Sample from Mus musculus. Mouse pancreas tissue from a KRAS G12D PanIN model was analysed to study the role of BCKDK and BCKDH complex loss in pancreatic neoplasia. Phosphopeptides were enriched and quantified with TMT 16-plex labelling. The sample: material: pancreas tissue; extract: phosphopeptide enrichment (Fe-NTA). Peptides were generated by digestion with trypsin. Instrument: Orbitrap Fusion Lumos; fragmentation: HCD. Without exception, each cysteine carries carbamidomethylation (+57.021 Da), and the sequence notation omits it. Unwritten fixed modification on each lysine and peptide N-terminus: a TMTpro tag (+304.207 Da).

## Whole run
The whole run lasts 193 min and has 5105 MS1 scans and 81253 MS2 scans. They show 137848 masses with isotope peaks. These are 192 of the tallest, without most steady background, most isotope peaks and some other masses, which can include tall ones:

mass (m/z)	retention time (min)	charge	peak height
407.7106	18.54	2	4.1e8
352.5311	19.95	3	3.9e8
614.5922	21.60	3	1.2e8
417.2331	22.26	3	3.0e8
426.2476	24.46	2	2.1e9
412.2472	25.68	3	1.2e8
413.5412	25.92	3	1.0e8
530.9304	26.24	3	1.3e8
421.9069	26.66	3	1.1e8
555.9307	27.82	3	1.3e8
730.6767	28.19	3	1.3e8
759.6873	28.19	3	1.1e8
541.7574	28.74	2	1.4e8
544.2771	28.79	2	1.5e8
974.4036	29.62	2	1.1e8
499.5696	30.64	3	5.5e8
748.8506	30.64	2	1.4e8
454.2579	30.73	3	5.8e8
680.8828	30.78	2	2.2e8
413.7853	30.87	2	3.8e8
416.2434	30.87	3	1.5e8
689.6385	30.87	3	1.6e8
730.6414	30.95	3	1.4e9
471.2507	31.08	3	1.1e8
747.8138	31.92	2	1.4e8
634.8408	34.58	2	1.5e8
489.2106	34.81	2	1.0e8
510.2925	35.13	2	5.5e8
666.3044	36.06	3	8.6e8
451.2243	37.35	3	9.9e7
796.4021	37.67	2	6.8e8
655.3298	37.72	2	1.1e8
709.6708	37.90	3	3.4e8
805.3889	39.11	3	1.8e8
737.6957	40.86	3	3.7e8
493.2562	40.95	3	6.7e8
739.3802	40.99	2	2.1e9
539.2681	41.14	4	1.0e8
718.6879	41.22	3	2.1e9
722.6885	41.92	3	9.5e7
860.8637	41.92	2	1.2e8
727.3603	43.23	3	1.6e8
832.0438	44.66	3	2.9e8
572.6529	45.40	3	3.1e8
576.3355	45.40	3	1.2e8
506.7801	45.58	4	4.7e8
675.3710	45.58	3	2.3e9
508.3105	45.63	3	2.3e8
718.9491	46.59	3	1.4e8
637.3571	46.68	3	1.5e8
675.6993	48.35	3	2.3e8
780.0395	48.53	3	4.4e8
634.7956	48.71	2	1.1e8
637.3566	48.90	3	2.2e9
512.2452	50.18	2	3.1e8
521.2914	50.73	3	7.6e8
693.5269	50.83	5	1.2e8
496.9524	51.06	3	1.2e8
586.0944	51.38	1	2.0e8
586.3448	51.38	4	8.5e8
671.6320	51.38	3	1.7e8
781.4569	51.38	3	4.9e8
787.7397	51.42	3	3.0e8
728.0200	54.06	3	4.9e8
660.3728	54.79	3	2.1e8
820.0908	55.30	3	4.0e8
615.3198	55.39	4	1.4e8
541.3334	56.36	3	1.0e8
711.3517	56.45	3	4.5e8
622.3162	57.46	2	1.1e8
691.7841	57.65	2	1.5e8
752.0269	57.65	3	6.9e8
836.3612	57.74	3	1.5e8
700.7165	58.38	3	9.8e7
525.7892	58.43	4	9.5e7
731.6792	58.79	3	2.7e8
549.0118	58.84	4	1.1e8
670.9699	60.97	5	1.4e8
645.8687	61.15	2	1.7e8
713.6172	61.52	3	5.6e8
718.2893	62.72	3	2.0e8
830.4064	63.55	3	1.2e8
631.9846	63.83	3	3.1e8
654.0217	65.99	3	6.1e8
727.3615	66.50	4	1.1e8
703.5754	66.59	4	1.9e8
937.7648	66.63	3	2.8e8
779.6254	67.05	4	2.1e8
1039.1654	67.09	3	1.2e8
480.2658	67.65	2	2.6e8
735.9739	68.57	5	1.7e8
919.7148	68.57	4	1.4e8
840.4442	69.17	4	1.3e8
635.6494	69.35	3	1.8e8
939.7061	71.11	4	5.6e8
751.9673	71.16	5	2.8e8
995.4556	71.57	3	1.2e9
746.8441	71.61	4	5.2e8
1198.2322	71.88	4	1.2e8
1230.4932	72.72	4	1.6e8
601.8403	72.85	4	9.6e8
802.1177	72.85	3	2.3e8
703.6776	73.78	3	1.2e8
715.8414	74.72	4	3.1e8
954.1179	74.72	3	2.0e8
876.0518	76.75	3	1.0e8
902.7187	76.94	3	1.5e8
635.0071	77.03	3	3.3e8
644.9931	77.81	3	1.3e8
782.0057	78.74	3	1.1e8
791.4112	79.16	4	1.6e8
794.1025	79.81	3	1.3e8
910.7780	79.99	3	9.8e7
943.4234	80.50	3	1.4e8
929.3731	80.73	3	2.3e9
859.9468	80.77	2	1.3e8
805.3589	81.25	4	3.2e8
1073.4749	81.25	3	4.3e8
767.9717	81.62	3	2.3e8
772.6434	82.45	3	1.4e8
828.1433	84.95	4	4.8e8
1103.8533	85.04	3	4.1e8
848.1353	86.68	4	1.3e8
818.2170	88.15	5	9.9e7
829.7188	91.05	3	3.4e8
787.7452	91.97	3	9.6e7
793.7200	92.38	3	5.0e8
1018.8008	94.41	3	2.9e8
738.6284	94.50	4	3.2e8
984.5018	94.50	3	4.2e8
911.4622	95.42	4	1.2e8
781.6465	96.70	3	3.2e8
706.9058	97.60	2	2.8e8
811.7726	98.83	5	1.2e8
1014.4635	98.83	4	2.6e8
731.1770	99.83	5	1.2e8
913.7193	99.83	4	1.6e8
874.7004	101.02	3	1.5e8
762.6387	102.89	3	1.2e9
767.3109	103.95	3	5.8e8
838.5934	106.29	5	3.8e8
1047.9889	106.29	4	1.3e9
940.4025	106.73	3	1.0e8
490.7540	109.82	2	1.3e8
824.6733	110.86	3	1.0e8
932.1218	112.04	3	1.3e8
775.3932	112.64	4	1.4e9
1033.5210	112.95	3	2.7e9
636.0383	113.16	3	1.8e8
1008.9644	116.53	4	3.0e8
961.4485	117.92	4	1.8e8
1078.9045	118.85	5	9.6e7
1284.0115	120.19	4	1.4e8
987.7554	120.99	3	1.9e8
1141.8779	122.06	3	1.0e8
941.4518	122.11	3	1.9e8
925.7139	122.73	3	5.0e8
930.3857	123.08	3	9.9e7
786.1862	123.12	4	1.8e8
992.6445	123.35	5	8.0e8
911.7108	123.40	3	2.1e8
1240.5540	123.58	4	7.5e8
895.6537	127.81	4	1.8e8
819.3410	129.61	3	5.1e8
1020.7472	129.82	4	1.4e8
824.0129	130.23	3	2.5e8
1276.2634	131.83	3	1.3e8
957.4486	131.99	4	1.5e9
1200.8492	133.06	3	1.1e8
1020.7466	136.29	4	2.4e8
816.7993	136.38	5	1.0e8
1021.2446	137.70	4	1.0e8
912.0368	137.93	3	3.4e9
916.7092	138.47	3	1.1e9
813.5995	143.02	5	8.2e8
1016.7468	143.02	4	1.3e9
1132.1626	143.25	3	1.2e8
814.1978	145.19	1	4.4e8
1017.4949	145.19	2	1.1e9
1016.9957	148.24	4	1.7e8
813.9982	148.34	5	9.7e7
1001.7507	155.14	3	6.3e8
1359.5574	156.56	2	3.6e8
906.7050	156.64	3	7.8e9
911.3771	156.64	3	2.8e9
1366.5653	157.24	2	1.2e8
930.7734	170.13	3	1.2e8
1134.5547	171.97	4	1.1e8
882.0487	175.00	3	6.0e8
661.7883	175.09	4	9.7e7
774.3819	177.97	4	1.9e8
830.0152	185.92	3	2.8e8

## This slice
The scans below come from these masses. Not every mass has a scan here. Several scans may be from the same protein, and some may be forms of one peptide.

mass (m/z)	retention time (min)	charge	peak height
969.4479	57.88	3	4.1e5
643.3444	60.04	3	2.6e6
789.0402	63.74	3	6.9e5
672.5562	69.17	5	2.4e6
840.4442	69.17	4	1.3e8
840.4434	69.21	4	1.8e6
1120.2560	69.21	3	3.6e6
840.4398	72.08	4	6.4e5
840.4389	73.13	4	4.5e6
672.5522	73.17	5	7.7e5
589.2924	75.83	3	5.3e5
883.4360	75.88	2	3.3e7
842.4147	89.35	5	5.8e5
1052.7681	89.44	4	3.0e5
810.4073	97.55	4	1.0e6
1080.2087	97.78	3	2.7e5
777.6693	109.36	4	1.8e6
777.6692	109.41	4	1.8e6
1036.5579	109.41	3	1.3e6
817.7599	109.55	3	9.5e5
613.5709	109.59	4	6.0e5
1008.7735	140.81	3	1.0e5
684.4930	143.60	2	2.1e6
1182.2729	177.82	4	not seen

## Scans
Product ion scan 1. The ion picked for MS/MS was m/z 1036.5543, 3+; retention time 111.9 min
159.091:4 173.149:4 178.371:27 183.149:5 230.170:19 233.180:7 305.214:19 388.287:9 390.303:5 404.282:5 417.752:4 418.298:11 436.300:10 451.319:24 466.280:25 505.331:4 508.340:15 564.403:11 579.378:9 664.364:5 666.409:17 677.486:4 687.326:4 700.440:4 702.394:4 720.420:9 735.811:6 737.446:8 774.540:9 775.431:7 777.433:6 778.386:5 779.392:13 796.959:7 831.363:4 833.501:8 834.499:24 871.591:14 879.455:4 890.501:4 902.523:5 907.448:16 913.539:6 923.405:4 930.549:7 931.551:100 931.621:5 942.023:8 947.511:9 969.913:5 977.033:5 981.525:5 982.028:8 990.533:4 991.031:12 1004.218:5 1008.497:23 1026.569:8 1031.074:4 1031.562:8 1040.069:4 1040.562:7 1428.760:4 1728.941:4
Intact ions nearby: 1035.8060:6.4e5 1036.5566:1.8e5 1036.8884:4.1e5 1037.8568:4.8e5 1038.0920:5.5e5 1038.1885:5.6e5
Assignments:
mz,ion
451.319,y1
508.340,y2
579.378,y3
666.409,y4
737.446,y5
834.499,y6
417.752,y6^2
931.551,y7
466.280,y7^2
418.298,b1
505.331,b2
720.420,b4
833.501,b5
913.539,y7-H2O
902.523,b6-H3PO4
1031.562,b7-H3PO4
796.959,b9-H3PO4^2
990.533,b12-H3PO4^2
1040.069,b13-H3PO4^2
390.303,a1
159.091,imm(W)
305.214,tag ion
1040.562,b13-H3PO4^2 13C
Putative peptide: LSSQLS[+79.9663]EEKWNSVPPASAGK, 0.95

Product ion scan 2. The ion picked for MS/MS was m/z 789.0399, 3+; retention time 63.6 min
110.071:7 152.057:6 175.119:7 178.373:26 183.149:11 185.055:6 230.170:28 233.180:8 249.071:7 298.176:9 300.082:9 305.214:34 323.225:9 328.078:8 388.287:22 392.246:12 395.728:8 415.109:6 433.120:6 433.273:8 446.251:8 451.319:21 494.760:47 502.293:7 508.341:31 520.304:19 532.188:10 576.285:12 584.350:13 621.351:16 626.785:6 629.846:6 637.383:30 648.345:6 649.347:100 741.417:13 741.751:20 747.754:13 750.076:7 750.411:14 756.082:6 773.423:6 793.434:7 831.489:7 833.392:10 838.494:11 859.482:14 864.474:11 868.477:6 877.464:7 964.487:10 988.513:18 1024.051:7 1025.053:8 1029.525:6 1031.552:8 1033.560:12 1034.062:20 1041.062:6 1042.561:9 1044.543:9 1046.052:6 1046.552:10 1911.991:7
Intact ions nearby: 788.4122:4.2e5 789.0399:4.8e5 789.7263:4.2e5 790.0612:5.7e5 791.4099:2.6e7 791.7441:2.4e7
Assignments:
mz,ion
249.071,y2
392.246,b1
520.304,b2
649.347,b3
859.482,b5
868.477,b10^2
433.120,y4-H3PO4
532.188,y5-H3PO4
964.487,y6-H3PO4
502.293,b2-H2O
621.351,a3
831.489,a5
298.176,int. PIS
305.214,tag ion
Putative peptide: SQEPISNDQKVS[+79.9663]DDD, 0.99

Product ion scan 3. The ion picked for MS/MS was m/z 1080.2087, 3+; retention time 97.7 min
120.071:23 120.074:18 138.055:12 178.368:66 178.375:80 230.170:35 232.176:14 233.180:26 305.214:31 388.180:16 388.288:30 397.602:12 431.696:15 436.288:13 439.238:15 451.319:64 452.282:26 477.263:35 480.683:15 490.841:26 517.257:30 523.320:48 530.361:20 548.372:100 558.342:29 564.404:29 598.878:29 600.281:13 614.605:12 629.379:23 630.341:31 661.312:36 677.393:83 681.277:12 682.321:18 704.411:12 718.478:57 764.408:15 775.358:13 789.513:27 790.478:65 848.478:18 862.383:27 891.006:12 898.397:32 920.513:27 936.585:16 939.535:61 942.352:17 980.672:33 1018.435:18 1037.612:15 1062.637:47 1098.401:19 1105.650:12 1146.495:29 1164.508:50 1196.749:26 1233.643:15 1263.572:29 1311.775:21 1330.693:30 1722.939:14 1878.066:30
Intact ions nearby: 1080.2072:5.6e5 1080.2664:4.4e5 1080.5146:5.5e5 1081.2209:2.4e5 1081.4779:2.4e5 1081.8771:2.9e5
Assignments:
mz,ion
451.319,y1
548.372,y2
980.672,y3
490.841,y3^2
1196.749,y5
598.878,y5^2
1311.775,y6
891.006,y10^2
1878.066,y11
939.535,y11^2
477.263,b2
530.361,y2-H2O
661.312,b4-H3PO4
775.358,b5-H3PO4
862.383,b6-H3PO4
942.352,b6-H2O
1164.508,b9-H3PO4
1263.572,b10-H3PO4
439.238,int. PPML
682.321,int. PPMLQD
764.408,int. DTDK
305.214,tag ion
Putative peptide: GDS[+79.9663]DNSSSQVPPMLQDTDKPK, 0.99

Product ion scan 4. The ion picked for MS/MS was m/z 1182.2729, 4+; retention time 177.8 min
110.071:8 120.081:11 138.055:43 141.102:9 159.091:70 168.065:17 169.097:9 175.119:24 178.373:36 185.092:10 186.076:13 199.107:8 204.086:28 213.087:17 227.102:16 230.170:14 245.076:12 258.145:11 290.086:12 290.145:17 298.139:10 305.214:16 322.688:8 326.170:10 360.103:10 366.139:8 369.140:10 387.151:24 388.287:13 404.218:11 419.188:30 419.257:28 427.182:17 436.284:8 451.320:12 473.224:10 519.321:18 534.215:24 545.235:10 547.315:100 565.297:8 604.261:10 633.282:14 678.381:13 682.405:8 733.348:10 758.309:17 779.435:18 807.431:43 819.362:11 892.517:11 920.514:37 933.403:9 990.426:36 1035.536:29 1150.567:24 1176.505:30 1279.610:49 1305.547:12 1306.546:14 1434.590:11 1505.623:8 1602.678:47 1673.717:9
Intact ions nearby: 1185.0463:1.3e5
Assignments:
mz,ion
175.119,y1
290.145,y2
419.188,y3
534.215,y4
633.282,y5
819.362,y6
933.403,y7
990.426,y8
1176.505,y9
1305.547,y10
1434.590,y11
1505.623,y12
1602.678,y13
1673.717,y14
419.257,b1
547.315,b2
807.431,b4
920.514,b5
1035.536,b6
1150.567,b7
1279.610,b8
519.321,a2
779.435,a4
892.517,a5
141.102,int. AP-CO
169.097,int. AP
185.092,int. PS
213.087,int. DP
245.076,int. DE
258.145,int. SGL
298.139,int. PAE
360.103,int. DDE
387.151,int. DPSS
427.182,int. PAEE
604.261,int. PYIDD
159.091,imm(W)
305.214,tag ion
1306.546,y10 13C
Putative peptide: NQPYIDDEWSGLNGLSSADPSSDWNAPAEEWGNWVDEDR, 0.99

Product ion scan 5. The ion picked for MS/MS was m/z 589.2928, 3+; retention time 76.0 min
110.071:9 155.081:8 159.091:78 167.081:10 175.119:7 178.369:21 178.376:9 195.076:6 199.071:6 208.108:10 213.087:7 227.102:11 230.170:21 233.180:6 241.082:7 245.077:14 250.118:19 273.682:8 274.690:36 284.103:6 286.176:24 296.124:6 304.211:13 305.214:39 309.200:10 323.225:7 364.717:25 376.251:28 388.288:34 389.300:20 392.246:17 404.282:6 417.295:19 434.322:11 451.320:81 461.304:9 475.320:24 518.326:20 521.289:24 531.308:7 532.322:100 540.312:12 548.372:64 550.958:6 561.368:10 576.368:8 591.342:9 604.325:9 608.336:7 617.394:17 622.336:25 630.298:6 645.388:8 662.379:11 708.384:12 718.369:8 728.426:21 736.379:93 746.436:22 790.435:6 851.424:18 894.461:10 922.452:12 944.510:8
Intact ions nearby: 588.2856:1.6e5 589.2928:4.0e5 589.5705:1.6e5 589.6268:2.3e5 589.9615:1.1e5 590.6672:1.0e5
Assignments:
mz,ion
451.320,y1
548.372,y2
274.690,y2^2
392.246,b1
521.289,b2
622.336,b3
736.379,b4
922.452,b5
617.394,y3-H3PO4
309.200,y3-H3PO4^2
746.436,y4-H3PO4
604.325,b3-H2O
718.369,b4-H2O
708.384,a4
894.461,a5
159.091,imm(W)
305.214,tag ion
Putative peptide: SETNWES[+79.9663]PK, 0.99

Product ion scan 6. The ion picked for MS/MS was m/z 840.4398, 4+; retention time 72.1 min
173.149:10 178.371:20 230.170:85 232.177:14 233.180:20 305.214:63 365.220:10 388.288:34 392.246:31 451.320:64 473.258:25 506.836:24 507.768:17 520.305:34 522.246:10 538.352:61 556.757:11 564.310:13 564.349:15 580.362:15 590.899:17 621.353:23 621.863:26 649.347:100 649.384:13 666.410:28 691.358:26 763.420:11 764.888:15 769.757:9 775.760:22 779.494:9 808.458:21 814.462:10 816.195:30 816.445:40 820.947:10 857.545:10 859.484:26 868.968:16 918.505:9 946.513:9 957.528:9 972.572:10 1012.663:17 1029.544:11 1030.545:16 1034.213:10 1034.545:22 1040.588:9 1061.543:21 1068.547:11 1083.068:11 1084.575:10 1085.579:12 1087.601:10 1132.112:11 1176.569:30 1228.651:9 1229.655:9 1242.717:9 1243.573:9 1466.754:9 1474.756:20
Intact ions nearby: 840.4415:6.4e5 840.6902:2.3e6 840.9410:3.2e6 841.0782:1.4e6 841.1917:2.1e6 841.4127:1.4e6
Relative to scan 2, the neutral mass is about 993.63 Da heavier. Shared peaks include scan 2's b1, b2, b3 and b5. Shifted by that mass: scan 2's y2 to 1242.717 (y5 here).
Assignments:
mz,ion
451.320,y1
580.362,y2
1012.663,y3
506.836,y3^2
564.349,y4^2
1242.717,y5
621.863,y5^2
392.246,b1
520.305,b2
649.347,b3
859.484,b5
946.513,b6
763.420,y8-H3PO4^2
621.353,a3
305.214,tag ion
Putative peptide: SQEPISNDQKVS[+79.9663]DDDKEK, 0.98

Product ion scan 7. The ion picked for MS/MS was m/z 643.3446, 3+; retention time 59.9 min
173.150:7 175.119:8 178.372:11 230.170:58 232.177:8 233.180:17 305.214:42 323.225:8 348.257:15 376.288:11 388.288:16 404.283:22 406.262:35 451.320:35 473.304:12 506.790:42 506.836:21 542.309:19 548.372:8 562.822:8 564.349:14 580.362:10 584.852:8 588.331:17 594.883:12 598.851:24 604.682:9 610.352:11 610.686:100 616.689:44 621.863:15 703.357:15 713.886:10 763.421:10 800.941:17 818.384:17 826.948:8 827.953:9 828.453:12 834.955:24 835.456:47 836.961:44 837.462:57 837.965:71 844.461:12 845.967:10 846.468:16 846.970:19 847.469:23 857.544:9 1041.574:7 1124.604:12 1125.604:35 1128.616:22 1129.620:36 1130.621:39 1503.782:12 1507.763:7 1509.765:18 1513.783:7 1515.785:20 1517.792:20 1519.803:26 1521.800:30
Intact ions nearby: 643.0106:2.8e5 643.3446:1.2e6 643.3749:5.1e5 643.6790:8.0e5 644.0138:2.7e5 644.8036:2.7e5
Against scan 6, this peptide measures about 1430.72 Da lighter. Shared peaks include that scan's y1, y2, y3^2, y4^2 and y5^2.
Assignments:
mz,ion
451.320,y1
580.362,y2
506.836,y3^2
564.349,y4^2
621.863,y5^2
404.283,b1
713.886,y7-H3PO4^2
473.304,b2-H3PO4
588.331,b3-H3PO4
703.357,b4-H3PO4
818.384,b5-H3PO4
376.288,a1
610.686,p-H3PO4^3
305.214,tag ion
Putative peptide: VS[+79.9663]DDDKEK, 0.99

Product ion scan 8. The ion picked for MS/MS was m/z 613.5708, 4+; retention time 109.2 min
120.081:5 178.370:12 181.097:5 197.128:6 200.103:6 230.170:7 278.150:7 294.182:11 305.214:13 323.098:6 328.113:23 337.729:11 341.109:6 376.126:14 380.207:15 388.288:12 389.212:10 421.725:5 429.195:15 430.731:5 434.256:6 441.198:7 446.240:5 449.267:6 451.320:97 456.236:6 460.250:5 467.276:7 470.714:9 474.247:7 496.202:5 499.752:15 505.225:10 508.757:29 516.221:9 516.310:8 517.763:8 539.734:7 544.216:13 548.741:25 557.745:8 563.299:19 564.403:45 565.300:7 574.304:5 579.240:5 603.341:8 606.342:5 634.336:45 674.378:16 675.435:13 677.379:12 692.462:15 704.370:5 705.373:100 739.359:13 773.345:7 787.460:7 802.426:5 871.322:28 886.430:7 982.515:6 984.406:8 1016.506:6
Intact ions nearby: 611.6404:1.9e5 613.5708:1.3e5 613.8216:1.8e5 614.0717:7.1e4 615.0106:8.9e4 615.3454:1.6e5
Assignments:
mz,ion
451.320,y1
564.403,y2
692.462,y3
434.256,b1
563.299,b2
634.336,b3
705.373,b4
802.426,b5
675.435,y3-NH3
982.515,b7-H3PO4
606.342,a3
677.379,a4
200.103,int. AQ
328.113,int. PDD
376.126,int. PPT[+79.9663]
441.198,int. PDDL
496.202,int. PAPDD
544.216,int. PPT[+79.9663]PA
305.214,tag ion
Putative peptide: EEAAPPT[+79.9663]PAPDDLAQLK, 0.99

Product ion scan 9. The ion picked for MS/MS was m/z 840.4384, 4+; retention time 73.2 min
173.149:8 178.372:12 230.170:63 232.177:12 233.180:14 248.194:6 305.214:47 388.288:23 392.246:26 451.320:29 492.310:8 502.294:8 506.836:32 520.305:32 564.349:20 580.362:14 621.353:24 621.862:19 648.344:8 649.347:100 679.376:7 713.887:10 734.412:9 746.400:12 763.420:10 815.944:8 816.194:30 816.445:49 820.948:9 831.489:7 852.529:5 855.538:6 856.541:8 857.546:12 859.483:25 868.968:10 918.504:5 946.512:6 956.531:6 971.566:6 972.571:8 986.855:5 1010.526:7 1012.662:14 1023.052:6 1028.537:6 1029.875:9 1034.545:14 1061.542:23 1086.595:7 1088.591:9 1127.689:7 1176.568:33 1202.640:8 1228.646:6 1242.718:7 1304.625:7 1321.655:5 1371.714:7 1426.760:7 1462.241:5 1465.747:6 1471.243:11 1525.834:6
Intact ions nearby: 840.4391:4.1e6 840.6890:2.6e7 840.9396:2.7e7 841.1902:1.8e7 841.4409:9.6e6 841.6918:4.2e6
Same precursor as scan 6. Shared peaks include scan 6's b6, y1, y2, y3, y3^2, y4^2, y5 and y5^2.
Assignments:
mz,ion
451.320,y1
580.362,y2
1012.662,y3
506.836,y3^2
1127.689,y4
564.349,y4^2
1242.718,y5
621.862,y5^2
679.376,y6^2
392.246,b1
520.305,b2
649.347,b3
746.400,b4
859.483,b5
946.512,b6
1426.760,y7-H3PO4
713.887,y7-H3PO4^2
1525.834,y8-H3PO4
763.420,y8-H3PO4^2
502.294,b2-H2O
492.310,a2
621.353,a3
831.489,a5
815.944,p-H3PO4^4
305.214,tag ion
Putative peptide: SQEPISNDQKVS[+79.9663]DDDKEK, 0.90

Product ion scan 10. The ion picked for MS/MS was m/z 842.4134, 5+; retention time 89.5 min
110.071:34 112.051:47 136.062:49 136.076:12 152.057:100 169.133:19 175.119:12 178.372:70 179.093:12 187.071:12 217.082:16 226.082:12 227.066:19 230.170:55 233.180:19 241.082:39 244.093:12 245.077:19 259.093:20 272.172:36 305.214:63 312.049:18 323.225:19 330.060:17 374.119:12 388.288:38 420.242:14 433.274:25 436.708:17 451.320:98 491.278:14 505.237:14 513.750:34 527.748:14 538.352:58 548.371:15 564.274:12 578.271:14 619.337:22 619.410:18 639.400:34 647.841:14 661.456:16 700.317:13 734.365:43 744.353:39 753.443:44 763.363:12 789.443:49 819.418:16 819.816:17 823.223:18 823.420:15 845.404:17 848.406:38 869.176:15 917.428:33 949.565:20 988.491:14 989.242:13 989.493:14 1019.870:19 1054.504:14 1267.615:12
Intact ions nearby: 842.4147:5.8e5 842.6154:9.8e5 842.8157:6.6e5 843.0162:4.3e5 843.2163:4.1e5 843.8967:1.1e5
Assignments:
mz,ion
451.320,y1
538.352,y2
639.400,y3
753.443,y4
949.565,y6
789.443,y11^2
433.274,b1
619.337,b3
734.365,b4
848.406,b5
917.428,b6-H3PO4
527.748,b7-H3PO4^2
578.271,b8-H3PO4^2
110.071,imm(H)
305.214,tag ion
Putative peptide: QGEDNS[+79.9663]HTQDTEDLEKDTREELPVNTSK, 0.85

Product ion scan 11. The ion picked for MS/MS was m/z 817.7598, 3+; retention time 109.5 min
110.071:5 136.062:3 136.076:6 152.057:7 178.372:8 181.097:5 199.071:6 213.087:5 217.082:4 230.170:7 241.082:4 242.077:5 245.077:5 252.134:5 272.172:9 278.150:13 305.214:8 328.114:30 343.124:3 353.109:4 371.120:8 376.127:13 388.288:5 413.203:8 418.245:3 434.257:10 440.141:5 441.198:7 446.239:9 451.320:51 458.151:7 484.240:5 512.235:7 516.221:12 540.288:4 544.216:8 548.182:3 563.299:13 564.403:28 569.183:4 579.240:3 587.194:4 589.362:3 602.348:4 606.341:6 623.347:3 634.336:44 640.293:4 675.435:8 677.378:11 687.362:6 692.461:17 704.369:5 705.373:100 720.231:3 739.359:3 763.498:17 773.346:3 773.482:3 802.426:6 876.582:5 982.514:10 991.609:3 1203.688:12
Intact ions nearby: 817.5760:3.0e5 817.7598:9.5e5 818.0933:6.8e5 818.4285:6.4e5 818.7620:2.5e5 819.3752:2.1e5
Same neutral mass as scan 8, in a different charge state and at about the same time. Shared peaks include that scan's b1, b2, b3, b4, b5, y1, y2 and y3.
Assignments:
mz,ion
451.320,y1
564.403,y2
692.461,y3
763.498,y4
876.582,y5
991.609,y6
1203.688,y8
602.348,y8^2
434.257,b1
563.299,b2
634.336,b3
705.373,b4
802.426,b5
675.435,y3-NH3
687.362,b4-H2O
982.514,b7-H3PO4
606.341,a3
677.378,a4
213.087,int. PD
328.114,int. PDD
376.127,int. PPT[+79.9663]
441.198,int. PDDL
512.235,int. PDDLA
544.216,int. PPT[+79.9663]PA
640.293,int. PDDLAQ
305.214,tag ion
Putative peptide: EEAAPPT[+79.9663]PAPDDLAQLK, 0.99

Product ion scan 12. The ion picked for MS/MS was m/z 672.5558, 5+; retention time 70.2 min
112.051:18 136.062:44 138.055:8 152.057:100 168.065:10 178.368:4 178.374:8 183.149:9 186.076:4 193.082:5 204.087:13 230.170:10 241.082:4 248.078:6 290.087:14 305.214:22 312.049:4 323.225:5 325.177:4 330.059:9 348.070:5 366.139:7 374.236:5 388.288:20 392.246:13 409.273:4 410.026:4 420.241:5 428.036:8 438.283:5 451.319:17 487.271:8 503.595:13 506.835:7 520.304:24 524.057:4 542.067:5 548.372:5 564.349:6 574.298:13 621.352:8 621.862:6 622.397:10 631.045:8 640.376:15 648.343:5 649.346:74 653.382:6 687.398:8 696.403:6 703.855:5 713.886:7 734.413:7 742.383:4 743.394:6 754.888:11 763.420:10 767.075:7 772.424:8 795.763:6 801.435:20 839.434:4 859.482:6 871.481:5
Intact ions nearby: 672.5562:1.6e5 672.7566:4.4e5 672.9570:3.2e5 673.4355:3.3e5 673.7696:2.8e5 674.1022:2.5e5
Same neutral mass as scan 6, in a different charge state, but 2 min earlier. Recurring here: scan 6's b1, b2, b3, b5, y1, y3^2, y4^2 and y5^2.
Assignments:
mz,ion
451.319,y1
506.835,y3^2
564.349,y4^2
621.862,y5^2
767.075,y11^3
392.246,b1
520.304,b2
649.346,b3
859.482,b5
713.886,y7-H3PO4^2
763.420,y8-H3PO4^2
621.352,a3
305.214,tag ion
Putative peptide: SQEPISNDQKVS[+79.9663]DDDKEK, 0.90 or SQEPIS[+79.9663]NDQKVSDDDKEK, 0.10
The doubt is over which residue is modified.

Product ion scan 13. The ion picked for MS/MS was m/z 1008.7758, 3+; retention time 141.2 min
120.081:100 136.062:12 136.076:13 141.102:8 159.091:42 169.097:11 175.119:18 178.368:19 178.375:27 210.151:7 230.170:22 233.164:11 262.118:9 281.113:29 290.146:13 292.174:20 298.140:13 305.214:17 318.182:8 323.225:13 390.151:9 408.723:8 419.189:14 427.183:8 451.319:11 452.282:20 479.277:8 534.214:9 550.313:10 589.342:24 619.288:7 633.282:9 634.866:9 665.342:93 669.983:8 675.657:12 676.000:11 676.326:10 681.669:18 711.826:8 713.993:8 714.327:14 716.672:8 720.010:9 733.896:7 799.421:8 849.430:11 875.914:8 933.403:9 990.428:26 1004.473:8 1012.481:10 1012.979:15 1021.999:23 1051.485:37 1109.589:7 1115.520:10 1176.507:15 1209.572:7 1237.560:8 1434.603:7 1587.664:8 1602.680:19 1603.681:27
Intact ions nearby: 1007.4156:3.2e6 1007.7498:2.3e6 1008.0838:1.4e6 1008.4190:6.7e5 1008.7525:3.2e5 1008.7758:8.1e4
Against scan 4, this peptide measures about 1701.76 Da lighter. The peaks in common include scan 4's y3, y4, y5, y7, y8, y9, y11 and y13.
Assignments:
mz,ion
175.119,y1
290.146,y2
419.189,y3
534.214,y4
633.282,y5
933.403,y7
990.428,y8
1176.507,y9
1434.603,y11
1602.680,y13
479.277,b2
550.313,b3
665.342,b4
849.430,b6
1051.485,b8
1237.560,b9
1209.572,a9
298.140,int. PAE
427.183,int. PAEE
159.091,imm(W)
305.214,tag ion
1603.681,y13 13C
Putative peptide: SSADPSSDWNAPAEEWGNWVDEDR, 0.99

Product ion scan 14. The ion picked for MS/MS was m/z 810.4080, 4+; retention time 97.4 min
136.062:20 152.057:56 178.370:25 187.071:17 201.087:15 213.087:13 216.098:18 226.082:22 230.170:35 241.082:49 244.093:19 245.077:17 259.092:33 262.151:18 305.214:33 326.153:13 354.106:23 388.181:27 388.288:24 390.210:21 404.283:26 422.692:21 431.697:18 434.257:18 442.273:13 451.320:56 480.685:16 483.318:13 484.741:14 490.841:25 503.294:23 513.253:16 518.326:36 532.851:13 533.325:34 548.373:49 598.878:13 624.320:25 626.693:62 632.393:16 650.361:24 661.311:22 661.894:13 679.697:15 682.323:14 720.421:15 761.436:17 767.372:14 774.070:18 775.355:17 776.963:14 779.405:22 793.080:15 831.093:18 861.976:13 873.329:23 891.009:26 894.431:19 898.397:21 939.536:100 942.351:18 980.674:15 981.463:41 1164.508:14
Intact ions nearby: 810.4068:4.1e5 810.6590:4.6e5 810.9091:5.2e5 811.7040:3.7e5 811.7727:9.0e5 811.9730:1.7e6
Same neutral mass as scan 3, at another charge and at about the same time. Recurring here: that scan's y1, y2, y3, y3^2, y5^2, y10^2 and y11^2.
Assignments:
mz,ion
451.320,y1
548.373,y2
980.674,y3
490.841,y3^2
598.878,y5^2
720.421,y7^2
776.963,y8^2
891.009,y10^2
939.536,y11^2
626.693,y11^3
873.329,b5
661.311,b4-H3PO4
775.355,b5-H3PO4
942.351,b6-H2O
1164.508,b9-H3PO4
326.153,int. PPM
682.323,int. PPMLQD
305.214,tag ion
Putative peptide: GDS[+79.9663]DNSSSQVPPMLQDTDKPK, 0.99

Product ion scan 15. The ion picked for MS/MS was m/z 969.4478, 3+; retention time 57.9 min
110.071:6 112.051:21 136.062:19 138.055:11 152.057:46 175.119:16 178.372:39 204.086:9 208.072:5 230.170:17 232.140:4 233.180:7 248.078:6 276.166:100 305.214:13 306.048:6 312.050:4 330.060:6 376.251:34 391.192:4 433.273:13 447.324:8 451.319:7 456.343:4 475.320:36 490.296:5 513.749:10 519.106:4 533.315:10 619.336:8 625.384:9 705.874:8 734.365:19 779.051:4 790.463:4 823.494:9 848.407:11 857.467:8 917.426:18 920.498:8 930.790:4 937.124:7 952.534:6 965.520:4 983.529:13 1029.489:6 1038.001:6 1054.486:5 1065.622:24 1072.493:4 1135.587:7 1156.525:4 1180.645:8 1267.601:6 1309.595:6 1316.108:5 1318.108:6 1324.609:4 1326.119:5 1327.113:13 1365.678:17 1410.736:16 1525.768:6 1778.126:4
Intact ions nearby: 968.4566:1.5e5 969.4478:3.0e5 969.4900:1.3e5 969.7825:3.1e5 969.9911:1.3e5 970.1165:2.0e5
Relative to scan 10, the neutral mass is about 1301.71 Da lighter. Shared peaks include scan 10's b1, b3, b4 and b5.
Assignments:
mz,ion
175.119,y1
276.166,y2
391.192,y3
823.494,y4
952.534,y5
1065.622,y6
533.315,y6^2
1180.645,y7
1410.736,y9
705.874,y9^2
1525.768,y10
433.273,b1
490.296,b2
619.336,b3
734.365,b4
848.407,b5
1038.001,y15-H3PO4^2
917.426,b6-H3PO4
1054.486,b7-H3PO4
790.463,int. DLEK
110.071,imm(H)
305.214,tag ion
Putative peptide: QGEDNS[+79.9663]HTQDTEDLEKDTR, 0.50 or QGEDNSHT[+79.9663]QDTEDLEKDTR, 0.45
The doubt is over which residue is modified.

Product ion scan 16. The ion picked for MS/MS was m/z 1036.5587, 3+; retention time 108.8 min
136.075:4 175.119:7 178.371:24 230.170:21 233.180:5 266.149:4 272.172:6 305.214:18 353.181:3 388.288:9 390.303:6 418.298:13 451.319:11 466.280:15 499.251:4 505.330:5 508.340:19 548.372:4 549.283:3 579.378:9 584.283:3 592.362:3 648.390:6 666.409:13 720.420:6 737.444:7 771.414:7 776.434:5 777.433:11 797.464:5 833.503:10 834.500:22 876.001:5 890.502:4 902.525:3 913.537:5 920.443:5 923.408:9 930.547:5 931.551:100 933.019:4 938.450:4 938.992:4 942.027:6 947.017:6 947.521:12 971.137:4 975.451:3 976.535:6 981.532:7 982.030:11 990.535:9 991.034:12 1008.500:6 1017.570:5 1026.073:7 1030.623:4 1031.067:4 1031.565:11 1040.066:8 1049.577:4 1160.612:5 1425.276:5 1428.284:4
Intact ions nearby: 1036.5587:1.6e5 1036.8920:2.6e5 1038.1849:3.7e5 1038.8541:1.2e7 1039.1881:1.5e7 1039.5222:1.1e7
Same precursor as scan 1, but 3 min earlier. Shared peaks include scan 1's y1, y2, y3, y4, y5, y6, y7 and y7^2.
Assignments:
mz,ion
451.319,y1
508.340,y2
579.378,y3
666.409,y4
737.444,y5
834.500,y6
931.551,y7
466.280,y7^2
1030.623,y8
418.298,b1
505.330,b2
592.362,b3
720.420,b4
833.503,b5
938.992,b10^2
913.537,y7-H2O
902.525,b6-H3PO4
1031.565,b7-H3PO4
1160.612,b8-H3PO4
947.017,b11-H3PO4^2
990.535,b12-H3PO4^2
1040.066,b13-H3PO4^2
390.303,a1
266.149,int. PPA
353.181,int. PPAS
305.214,tag ion
947.521,b11-H3PO4^2 13C
991.034,b12-H3PO4^2 13C
Putative peptide: LSSQLS[+79.9663]EEKWNSVPPASAGK, 0.95

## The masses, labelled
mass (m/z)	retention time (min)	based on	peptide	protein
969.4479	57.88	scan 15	QGEDNS[+79.9663]HTQDTEDLEKDTR (site uncertain)	Mtdh
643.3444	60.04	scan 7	VS[+79.9663]DDDKEK	Mtdh
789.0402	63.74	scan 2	SQEPISNDQKVS[+79.9663]DDD	Mtdh
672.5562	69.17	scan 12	SQEPISNDQKVS[+79.9663]DDDKEK (site uncertain)	Mtdh
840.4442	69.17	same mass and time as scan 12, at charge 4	SQEPISNDQKVS[+79.9663]DDDKEK (site uncertain)	Mtdh
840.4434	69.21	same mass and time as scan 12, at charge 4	SQEPISNDQKVS[+79.9663]DDDKEK (site uncertain)	Mtdh
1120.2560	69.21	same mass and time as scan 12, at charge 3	SQEPISNDQKVS[+79.9663]DDDKEK (site uncertain)	Mtdh
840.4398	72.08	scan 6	SQEPISNDQKVS[+79.9663]DDDKEK	Mtdh
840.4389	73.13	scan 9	SQEPISNDQKVS[+79.9663]DDDKEK	Mtdh
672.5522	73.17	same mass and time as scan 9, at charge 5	SQEPISNDQKVS[+79.9663]DDDKEK	Mtdh
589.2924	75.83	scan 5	SETNWES[+79.9663]PK	Mtdh
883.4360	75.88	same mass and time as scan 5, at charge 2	SETNWES[+79.9663]PK	Mtdh
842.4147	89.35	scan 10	QGEDNS[+79.9663]HTQDTEDLEKDTREELPVNTSK	Mtdh
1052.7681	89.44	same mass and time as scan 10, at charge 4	QGEDNS[+79.9663]HTQDTEDLEKDTREELPVNTSK	Mtdh
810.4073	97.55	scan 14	GDS[+79.9663]DNSSSQVPPMLQDTDKPK	Mtdh
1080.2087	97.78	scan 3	GDS[+79.9663]DNSSSQVPPMLQDTDKPK	Mtdh
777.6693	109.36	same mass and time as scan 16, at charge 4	LSSQLS[+79.9663]EEKWNSVPPASAGK	Mtdh
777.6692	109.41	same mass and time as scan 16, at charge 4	LSSQLS[+79.9663]EEKWNSVPPASAGK	Mtdh
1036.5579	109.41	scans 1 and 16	LSSQLS[+79.9663]EEKWNSVPPASAGK	Mtdh
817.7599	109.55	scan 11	EEAAPPT[+79.9663]PAPDDLAQLK	Mtdh
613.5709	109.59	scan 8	EEAAPPT[+79.9663]PAPDDLAQLK	Mtdh
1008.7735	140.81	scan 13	SSADPSSDWNAPAEEWGNWVDEDR	Mtdh
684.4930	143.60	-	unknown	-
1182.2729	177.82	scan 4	NQPYIDDEWSGLNGLSSADPSSDWNAPAEEWGNWVDEDR	Mtdh

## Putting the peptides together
- Scans 1, 2, 3, 4, 5, 6, 7, 8, 9, 10, 11, 12, 13, 14, 15 and 16: 11 peptides of Protein LYRIC (Mtdh, Q80WJ7). These scans cover residues 90-106, 292-311, 368-406, 412-429, 449-476, 524-544 and 559-567 of its 579 residues.